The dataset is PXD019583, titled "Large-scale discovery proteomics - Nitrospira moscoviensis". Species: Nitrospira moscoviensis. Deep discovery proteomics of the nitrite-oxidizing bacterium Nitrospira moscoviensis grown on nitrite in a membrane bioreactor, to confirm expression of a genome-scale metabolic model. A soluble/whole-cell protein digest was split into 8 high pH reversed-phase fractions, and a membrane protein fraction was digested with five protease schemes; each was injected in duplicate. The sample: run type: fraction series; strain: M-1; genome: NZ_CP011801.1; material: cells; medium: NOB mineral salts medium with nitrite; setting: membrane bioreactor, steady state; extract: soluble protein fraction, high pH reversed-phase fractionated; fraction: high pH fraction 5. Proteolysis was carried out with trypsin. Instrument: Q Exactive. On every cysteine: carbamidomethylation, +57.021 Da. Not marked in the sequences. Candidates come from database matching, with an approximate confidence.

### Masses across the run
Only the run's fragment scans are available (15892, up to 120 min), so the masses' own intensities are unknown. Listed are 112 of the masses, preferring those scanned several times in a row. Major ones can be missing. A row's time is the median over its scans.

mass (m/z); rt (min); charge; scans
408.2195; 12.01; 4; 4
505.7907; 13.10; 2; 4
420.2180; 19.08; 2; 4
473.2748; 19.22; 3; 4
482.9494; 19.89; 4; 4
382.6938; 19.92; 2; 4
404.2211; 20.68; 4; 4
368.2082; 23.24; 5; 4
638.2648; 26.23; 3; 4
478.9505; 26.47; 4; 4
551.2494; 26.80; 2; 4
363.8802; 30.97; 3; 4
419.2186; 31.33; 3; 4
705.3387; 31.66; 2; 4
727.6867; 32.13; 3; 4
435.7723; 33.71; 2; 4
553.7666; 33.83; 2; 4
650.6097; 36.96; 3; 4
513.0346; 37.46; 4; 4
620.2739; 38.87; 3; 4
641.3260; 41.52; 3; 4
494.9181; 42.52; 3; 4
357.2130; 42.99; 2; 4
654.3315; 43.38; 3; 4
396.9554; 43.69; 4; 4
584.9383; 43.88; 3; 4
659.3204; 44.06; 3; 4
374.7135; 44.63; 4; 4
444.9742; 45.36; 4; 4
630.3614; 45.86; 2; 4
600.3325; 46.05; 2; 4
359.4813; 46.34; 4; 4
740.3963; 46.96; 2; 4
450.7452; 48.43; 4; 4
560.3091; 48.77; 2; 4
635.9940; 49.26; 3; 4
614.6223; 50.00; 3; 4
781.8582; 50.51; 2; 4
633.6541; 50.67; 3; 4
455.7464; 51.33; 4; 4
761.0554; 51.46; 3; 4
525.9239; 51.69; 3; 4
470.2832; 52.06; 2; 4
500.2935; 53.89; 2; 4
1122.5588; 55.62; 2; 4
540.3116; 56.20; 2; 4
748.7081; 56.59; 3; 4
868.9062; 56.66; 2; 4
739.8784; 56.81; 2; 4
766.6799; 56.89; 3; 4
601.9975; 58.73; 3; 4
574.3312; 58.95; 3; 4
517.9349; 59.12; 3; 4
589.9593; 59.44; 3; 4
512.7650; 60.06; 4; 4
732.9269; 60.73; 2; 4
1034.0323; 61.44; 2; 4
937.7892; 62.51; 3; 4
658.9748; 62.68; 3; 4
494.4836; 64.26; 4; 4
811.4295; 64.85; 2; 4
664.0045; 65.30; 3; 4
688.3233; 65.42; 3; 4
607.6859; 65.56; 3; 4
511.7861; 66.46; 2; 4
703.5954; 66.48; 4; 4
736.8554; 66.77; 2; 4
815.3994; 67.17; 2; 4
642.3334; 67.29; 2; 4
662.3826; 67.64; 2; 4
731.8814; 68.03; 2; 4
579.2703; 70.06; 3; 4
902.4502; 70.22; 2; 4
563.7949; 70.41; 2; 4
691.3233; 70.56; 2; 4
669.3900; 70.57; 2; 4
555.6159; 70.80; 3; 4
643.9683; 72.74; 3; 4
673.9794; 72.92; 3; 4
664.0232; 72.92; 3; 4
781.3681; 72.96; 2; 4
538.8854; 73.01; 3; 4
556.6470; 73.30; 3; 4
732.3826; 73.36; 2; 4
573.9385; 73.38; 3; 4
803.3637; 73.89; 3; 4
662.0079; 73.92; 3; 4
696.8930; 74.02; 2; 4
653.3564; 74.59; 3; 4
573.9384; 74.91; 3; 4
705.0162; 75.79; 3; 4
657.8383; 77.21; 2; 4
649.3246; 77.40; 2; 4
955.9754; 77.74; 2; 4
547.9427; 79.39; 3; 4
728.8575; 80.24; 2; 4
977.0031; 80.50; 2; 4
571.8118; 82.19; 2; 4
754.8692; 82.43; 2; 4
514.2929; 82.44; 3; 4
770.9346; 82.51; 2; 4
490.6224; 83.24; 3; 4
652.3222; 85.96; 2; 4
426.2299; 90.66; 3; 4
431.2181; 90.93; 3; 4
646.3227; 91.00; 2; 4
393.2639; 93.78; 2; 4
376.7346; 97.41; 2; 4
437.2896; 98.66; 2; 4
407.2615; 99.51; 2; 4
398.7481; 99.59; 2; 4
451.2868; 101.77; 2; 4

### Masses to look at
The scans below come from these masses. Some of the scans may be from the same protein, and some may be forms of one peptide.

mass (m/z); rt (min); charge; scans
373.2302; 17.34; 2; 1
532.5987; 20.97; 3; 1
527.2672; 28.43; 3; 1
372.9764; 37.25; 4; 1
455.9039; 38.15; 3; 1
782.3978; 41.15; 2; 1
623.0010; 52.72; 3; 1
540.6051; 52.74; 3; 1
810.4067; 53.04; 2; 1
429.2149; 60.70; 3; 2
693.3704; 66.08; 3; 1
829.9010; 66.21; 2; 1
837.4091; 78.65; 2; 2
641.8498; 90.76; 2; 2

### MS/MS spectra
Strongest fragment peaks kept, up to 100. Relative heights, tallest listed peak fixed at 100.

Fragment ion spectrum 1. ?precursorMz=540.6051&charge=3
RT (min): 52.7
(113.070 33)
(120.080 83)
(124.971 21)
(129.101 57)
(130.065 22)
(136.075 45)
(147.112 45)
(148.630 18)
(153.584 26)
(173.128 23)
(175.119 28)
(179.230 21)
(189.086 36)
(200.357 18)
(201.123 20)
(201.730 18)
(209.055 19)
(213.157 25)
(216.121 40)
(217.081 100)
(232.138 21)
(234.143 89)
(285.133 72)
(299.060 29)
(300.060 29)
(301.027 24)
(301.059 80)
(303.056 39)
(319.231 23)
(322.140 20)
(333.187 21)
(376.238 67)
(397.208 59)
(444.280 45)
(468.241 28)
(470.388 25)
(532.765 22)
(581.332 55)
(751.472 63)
Assigned peaks: 147.112 (y1) | 234.143 (y2) | 397.208 (y3) | 468.241 (y4) | 581.332 (y5) | 285.133 (b2) | 129.101 (y1-18) | 322.140 (internal AYS) | 120.080 (Imm-F) | 136.075 (Imm-Y)
Possible peptides:
#1 FHPVDNESLLAYSK (prob. 0.90)

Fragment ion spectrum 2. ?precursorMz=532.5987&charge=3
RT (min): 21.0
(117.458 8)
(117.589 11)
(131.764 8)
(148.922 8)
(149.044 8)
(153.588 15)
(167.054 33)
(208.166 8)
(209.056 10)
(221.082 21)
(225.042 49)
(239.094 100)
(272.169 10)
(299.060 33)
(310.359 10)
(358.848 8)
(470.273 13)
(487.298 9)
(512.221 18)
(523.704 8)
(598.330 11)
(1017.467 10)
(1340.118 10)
Assigned peaks: 512.221 (y4) | 470.273 (b4) | 598.330 (b5)
Possible peptides:
#1 RIEAQTGSGALAM(ox)M(ox)K (prob. 0.60)
#2 another sequence or form (prob. 0.40)

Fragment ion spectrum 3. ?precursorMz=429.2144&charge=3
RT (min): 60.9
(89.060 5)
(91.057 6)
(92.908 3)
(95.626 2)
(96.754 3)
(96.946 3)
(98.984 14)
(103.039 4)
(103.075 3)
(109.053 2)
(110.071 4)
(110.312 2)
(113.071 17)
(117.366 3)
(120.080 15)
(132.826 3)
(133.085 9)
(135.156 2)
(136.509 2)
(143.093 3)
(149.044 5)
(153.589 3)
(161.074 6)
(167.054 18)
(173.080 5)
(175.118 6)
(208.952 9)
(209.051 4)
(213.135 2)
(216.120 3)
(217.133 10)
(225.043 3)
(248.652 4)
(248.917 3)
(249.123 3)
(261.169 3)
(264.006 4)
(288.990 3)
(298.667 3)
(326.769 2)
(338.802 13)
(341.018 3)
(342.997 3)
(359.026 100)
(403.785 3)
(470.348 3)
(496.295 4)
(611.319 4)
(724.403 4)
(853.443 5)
Assigned peaks: 175.118 (y1) | 213.135 (y3^2) | 496.295 (y4) | 248.652 (y4^2) | 611.319 (y5) | 724.403 (y6) | 853.443 (y7) | 161.074 (a2) | 110.071 (Imm-H) | 120.080 (Imm-F)
Possible peptides:
#1 GMPFELDAHLR (prob. 0.99)

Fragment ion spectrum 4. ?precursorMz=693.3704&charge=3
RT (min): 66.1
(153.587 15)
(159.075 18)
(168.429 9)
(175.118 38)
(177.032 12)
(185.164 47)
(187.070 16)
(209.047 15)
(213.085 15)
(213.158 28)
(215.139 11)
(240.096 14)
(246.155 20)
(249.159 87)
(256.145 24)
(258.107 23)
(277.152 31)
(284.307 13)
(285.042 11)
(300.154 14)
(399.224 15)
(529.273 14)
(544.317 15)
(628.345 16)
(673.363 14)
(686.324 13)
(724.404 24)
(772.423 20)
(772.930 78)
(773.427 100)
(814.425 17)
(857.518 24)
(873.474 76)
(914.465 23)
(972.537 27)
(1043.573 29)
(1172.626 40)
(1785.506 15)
Assigned peaks: 175.118 (y1) | 857.518 (y8) | 972.537 (y9) | 724.404 (y14^2) | 772.930 (y15^2) | 277.152 (b2) | 249.159 (a2) | 258.107 (internal DAA) | 300.154 (internal LDA) | 773.427 (y15^2 13C)
Possible peptides:
#1 YLEQPPAGHLDAAVTQIVR (prob. 0.90)

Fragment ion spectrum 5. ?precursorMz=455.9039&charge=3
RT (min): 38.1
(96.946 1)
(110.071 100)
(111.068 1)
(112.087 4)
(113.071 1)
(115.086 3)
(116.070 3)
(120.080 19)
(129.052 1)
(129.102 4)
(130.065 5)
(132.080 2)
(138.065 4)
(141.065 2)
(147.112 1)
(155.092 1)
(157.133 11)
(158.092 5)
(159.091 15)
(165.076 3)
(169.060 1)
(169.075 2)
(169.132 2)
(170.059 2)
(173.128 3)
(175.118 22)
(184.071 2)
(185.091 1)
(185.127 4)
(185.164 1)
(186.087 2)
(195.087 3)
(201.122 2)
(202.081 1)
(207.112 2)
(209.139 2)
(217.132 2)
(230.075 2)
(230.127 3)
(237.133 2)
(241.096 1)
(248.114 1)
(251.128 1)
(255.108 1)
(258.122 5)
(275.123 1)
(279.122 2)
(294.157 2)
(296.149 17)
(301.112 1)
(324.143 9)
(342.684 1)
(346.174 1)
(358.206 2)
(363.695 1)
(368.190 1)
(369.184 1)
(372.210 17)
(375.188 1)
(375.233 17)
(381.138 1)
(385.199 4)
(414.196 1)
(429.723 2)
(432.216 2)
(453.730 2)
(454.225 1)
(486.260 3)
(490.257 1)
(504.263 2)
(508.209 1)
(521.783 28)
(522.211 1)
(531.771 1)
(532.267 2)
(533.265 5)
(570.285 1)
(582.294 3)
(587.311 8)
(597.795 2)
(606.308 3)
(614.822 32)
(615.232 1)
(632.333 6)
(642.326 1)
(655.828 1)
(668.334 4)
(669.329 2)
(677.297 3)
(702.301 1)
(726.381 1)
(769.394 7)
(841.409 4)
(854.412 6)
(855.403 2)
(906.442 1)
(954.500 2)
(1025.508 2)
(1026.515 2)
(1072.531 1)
Assigned peaks: 175.118 (y1) | 375.233 (y3) | 490.257 (y4) | 587.311 (y5) | 294.157 (y5^2) | 372.210 (y6^2) | 429.723 (y7^2) | 486.260 (y8^2) | 521.783 (y9^2) | 614.822 (y10^2) | 324.143 (b2) | 158.092 (y1-17) | 358.206 (y3-17) | 570.285 (y5-17) | 726.381 (y6-17) | 363.695 (y6-17^2) | 841.409 (y7-17) | 954.500 (y8-17) | 606.308 (y10-17^2) | 296.149 (a2) | 157.133 (internal AI-28) | 173.128 (internal SL-28) | 185.127 (internal AI) | 201.122 (internal SL) | 230.127 (internal WA-28) | 258.122 (internal WA) | 369.184 (internal DRP) | 110.071 (Imm-H) | 112.087 (Imm-R-17) | 159.091 (Imm-W)
Possible peptides:
#1 HWAIDRPDSLR (prob. 0.99)

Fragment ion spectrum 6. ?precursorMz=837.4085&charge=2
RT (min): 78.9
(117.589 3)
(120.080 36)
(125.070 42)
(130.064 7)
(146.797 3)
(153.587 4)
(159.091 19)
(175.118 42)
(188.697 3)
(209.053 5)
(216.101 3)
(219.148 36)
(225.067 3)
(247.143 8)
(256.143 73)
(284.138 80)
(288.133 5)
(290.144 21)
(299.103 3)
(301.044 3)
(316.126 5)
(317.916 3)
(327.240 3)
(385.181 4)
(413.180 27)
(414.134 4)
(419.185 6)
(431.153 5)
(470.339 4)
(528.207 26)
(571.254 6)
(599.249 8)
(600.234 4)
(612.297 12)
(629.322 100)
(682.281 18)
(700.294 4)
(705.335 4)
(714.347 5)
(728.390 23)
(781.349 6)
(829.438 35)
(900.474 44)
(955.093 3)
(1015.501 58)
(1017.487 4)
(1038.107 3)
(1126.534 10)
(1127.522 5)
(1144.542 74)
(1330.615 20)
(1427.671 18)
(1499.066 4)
Assigned peaks: 175.118 (y1) | 290.144 (y2) | 419.185 (y3) | 629.322 (y5) | 728.390 (y6) | 829.438 (y7) | 900.474 (y8) | 1015.501 (y9) | 1144.542 (y10) | 1330.615 (y11) | 1427.671 (y12) | 714.347 (y12^2) | 247.143 (b2) | 612.297 (y5-17) | 1126.534 (y10-18) | 1127.522 (y10-17) | 705.335 (y12-18^2) | 219.148 (a2) | 256.143 (internal PW-28) | 284.138 (internal PW) | 288.133 (internal WE-28) | 316.126 (internal WE) | 413.180 (internal PWE) | 431.153 (internal WED) | 528.207 (internal PWED) | 700.294 (internal PWEDAT) | 120.080 (Imm-F) | 159.091 (Imm-W)
Possible peptides:
#1 FVPWEDATVPIEDR (prob. 0.99)

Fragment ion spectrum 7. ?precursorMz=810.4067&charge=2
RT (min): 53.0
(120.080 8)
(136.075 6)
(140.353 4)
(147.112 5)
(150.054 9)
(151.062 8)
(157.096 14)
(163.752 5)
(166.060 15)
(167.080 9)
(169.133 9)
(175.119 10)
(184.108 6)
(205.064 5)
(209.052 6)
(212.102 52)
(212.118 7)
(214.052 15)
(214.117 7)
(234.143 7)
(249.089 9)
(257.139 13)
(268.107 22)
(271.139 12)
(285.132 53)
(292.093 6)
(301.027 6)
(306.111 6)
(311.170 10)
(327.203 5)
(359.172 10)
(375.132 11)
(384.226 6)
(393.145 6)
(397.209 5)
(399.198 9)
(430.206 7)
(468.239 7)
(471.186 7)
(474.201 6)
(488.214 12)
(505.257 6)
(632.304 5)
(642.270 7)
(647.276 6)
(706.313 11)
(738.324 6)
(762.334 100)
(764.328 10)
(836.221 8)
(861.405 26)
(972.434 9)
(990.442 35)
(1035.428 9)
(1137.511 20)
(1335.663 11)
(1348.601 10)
Same neutral mass as scan 1, at another charge and at about the same time. The peaks in common include that scan's b2, y1, y2, y3 and y4.
Assigned peaks: 147.112 (y1) | 234.143 (y2) | 397.209 (y3) | 468.239 (y4) | 1335.663 (y12) | 285.132 (b2) | 257.139 (a2) | 120.080 (Imm-F) | 136.075 (Imm-Y)
Possible peptides:
#1 FHPVDNESLLAYSK (prob. 0.90)
Apparently also in the isolation window: VGNPNFEVPCCAVR/2 at m/z 809.88, with 157.096 (b2) | 175.119 (y1) | 271.139 (b3) | 762.334 (y6) | 861.405 (y7) | 990.442 (y8) | 1137.511 (y9) | 1348.601 (y11)

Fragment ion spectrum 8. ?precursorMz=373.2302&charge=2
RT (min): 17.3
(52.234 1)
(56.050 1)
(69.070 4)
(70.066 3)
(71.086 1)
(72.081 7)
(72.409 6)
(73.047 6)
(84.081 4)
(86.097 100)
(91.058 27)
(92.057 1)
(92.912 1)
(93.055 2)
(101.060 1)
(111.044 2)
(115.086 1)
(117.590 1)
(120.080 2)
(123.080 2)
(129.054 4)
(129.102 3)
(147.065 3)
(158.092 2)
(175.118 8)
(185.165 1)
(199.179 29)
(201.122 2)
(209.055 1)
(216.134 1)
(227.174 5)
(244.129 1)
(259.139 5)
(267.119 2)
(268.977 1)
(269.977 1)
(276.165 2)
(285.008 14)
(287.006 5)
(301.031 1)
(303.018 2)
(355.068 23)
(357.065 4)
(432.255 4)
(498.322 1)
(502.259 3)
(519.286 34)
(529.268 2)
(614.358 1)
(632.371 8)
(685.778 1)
Assigned peaks: 175.118 (y1) | 276.165 (y2) | 432.255 (y4) | 519.286 (y5) | 632.371 (y6) | 227.174 (b2) | 158.092 (y1-17) | 259.139 (y2-17) | 502.259 (y5-17) | 614.358 (y6-18) | 199.179 (a2) | 201.122 (internal LS) | 244.129 (internal SGV) | 72.081 (Imm-V) | 86.097 (Imm-L/I)
Possible peptides:
#1 ILSGVTR (prob. 0.99)

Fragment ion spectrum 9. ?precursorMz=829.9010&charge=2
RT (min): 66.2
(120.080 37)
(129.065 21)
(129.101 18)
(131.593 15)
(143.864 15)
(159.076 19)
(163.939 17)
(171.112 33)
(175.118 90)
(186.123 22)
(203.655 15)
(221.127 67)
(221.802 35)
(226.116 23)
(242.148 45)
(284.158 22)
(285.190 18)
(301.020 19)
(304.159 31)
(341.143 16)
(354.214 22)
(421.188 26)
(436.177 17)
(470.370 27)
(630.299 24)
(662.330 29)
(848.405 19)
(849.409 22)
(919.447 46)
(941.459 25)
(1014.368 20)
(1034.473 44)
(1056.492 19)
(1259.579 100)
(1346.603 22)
Assigned peaks: 175.118 (y1) | 421.188 (y3) | 662.330 (y5) | 848.405 (y6) | 919.447 (y7) | 1034.473 (y8) | 1259.579 (y10) | 630.299 (y10^2) | 1346.603 (y11) | 171.112 (b2) | 242.148 (b3) | 129.065 (internal GA) | 159.076 (internal AS) | 226.116 (internal PQ) | 341.143 (internal PQD)
Possible peptides:
#1 IGAASPQDAWIQMDR (prob. 0.99)

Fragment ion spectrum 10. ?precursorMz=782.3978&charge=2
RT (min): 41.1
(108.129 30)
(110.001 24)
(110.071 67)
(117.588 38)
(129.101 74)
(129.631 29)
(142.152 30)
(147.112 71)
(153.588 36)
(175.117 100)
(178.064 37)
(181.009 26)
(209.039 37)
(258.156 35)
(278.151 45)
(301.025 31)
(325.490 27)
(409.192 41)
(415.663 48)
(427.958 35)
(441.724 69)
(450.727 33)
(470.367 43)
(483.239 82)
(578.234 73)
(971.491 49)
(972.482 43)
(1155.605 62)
Assigned peaks: 147.112 (y1) | 278.151 (y2) | 409.192 (y3) | 450.727 (b9^2) | 971.491 (b10) | 1155.605 (b12) | 129.101 (y1-18) | 441.724 (b9-18^2)
Possible peptides:
#1 RIEAQTGSGALAMMK (prob. 0.90)

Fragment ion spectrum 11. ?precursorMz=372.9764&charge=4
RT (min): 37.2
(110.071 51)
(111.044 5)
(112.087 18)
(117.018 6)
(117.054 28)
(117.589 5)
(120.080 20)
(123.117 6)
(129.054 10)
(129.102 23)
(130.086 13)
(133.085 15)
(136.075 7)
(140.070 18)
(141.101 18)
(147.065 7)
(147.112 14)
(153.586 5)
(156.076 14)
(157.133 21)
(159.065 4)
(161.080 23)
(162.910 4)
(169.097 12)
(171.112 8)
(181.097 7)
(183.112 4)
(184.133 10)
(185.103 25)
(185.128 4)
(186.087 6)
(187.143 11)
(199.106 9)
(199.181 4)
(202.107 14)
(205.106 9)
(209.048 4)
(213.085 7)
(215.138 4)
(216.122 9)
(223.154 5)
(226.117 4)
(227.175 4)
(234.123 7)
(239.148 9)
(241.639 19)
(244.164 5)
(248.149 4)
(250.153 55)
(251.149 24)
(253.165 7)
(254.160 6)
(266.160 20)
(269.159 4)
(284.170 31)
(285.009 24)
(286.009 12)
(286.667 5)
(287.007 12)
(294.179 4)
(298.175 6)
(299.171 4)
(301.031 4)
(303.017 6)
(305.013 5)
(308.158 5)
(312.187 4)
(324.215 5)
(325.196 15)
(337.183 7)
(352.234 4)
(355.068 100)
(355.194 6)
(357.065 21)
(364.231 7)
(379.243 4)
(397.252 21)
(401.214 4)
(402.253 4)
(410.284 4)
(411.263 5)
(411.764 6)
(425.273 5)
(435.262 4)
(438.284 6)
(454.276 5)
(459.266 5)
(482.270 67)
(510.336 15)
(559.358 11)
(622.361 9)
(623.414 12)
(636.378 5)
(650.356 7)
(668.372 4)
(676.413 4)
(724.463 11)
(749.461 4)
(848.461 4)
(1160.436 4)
Assigned peaks: 147.112 (y1) | 284.170 (y2) | 397.252 (y3) | 510.336 (y4) | 623.414 (y5) | 724.463 (y6) | 411.263 (y7^2) | 299.171 (b5^2) | 668.372 (b6) | 129.102 (y1-18) | 130.086 (y1-17) | 266.160 (y2-18) | 379.243 (y3-18) | 402.253 (y7-18^2) | 213.085 (b2-18) | 482.270 (b4-18) | 241.639 (b4-18^2) | 650.356 (b6-18) | 848.461 (b8-18) | 294.179 (internal PTL-18) | 312.187 (internal PTL) | 325.196 (internal RPA) | 364.231 (internal ILH) | 425.273 (internal PTLI) | 110.071 (Imm-H) | 112.087 (Imm-R-17)
Possible peptides:
#1 ETIRPAPTLILHK (prob. 0.99)

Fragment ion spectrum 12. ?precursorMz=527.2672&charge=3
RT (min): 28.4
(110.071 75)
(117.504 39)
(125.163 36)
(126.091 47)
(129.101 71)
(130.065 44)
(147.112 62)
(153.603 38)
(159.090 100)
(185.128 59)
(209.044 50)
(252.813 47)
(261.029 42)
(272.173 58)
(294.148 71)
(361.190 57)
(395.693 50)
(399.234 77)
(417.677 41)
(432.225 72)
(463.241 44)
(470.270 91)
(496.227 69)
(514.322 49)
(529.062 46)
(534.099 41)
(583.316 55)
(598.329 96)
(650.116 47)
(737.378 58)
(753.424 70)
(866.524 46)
Assigned peaks: 147.112 (y1) | 294.148 (y2) | 496.227 (y4) | 399.234 (b3) | 470.270 (b4) | 598.329 (b5) | 129.101 (y1-18) | 361.190 (y3-64) | 432.225 (y4-64)
Possible peptides:
#1 RIEAQTGSGALAMM(ox)K (prob. 0.90)
#2 RIEAQTGSGALAM(ox)MK (prob. 0.10)
Too few site-determining ions to place the modification firmly.

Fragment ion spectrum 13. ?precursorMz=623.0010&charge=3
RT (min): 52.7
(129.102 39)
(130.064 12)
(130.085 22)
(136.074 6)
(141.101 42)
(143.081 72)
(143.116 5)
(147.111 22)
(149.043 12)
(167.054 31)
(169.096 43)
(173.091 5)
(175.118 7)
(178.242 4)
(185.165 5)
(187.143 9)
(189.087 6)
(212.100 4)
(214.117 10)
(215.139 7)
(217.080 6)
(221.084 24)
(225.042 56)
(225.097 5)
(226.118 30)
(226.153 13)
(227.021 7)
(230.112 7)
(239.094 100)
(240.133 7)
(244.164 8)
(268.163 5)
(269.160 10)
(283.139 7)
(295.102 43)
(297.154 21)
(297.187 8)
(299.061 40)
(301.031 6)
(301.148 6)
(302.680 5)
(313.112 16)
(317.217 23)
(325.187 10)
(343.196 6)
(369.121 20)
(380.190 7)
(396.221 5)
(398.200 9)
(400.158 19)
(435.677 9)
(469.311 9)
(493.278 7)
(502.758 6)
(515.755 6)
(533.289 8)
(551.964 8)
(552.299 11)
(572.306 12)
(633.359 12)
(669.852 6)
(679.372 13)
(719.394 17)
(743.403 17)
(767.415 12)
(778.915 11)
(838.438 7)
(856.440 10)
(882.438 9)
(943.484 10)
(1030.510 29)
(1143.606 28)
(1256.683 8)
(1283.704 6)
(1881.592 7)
Assigned peaks: 147.111 (y1) | 317.217 (y3) | 533.289 (y5) | 719.394 (y7) | 856.440 (y8) | 943.484 (y9) | 1030.510 (y10) | 515.755 (y10^2) | 1143.606 (y11) | 572.306 (y11^2) | 1256.683 (y12) | 679.372 (y13^2) | 743.403 (y15^2) | 778.915 (y16^2) | 551.964 (y17^3) | 143.081 (b2) | 214.117 (b3) | 129.102 (y1-18) | 130.085 (y1-17) | 838.438 (y8-18) | 212.100 (internal GAT-18) | 226.118 (internal PAG) | 230.112 (internal GAT) | 240.133 (internal AAP) | 297.154 (internal APAG) | 301.148 (internal AGAT) | 343.196 (internal GATI) | 398.200 (internal PAGAT) | 552.299 (y17^3 13C)
Possible peptides:
#1 AAAPAGATILSSHSVTDGLK (prob. 0.99)

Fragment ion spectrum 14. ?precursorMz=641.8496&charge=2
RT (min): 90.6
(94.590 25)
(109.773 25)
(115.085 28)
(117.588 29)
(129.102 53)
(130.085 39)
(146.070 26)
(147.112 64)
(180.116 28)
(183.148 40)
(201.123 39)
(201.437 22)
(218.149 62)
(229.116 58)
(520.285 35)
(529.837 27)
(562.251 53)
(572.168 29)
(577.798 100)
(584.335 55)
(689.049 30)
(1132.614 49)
Assigned peaks: none
Possible peptides: unknown

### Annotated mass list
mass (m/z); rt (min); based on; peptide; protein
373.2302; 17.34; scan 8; ILSGVTR; dat
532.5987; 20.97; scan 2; RIEAQTGSGALAM(ox)M(ox)K (uncertain); alaS, if the peptide is right
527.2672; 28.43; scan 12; RIEAQTGSGALAMM(ox)K (site uncertain); alaS
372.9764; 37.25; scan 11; ETIRPAPTLILHK; alaS
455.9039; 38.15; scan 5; HWAIDRPDSLR; glgE
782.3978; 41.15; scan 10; RIEAQTGSGALAMMK; alaS
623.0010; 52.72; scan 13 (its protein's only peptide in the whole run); AAAPAGATILSSHSVTDGLK; Sigma-54 dependent DNA-binding response regulator (A0A0K2G992) (rests on one peptide)
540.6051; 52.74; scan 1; FHPVDNESLLAYSK; glgE
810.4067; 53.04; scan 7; FHPVDNESLLAYSK; glgE
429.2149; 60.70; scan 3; GMPFELDAHLR; dat
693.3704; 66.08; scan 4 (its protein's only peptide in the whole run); YLEQPPAGHLDAAVTQIVR; hrpB (rests on one peptide)
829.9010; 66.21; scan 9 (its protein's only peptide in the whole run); IGAASPQDAWIQMDR; Pup--protein ligase (A0A0K2G8H4) (rests on one peptide)
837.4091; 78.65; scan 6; FVPWEDATVPIEDR; dat
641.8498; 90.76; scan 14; not assigned; -

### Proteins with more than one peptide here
- Scans 1, 5 and 7: 2 peptides of Alpha-1,4-glucan:maltose-1-phosphate maltosyltransferase (glgE, A0A0K2GI06). These scans cover residues 529-539 and 563-576 of its 664 residues.
- Scans 3, 6 and 8: 3 peptides of D-alanine aminotransferase (dat, A0A0K2GIU1). These scans cover residues 20-33, 50-60 and 211-217 of its 288 residues.
- Scans 10, 11 and 12: 2 peptides of Alanine--tRNA ligase (alaS, A0A0K2GD80). These scans cover residues 523-535 and 695-709 of its 877 residues. Scan 2 may belong here too.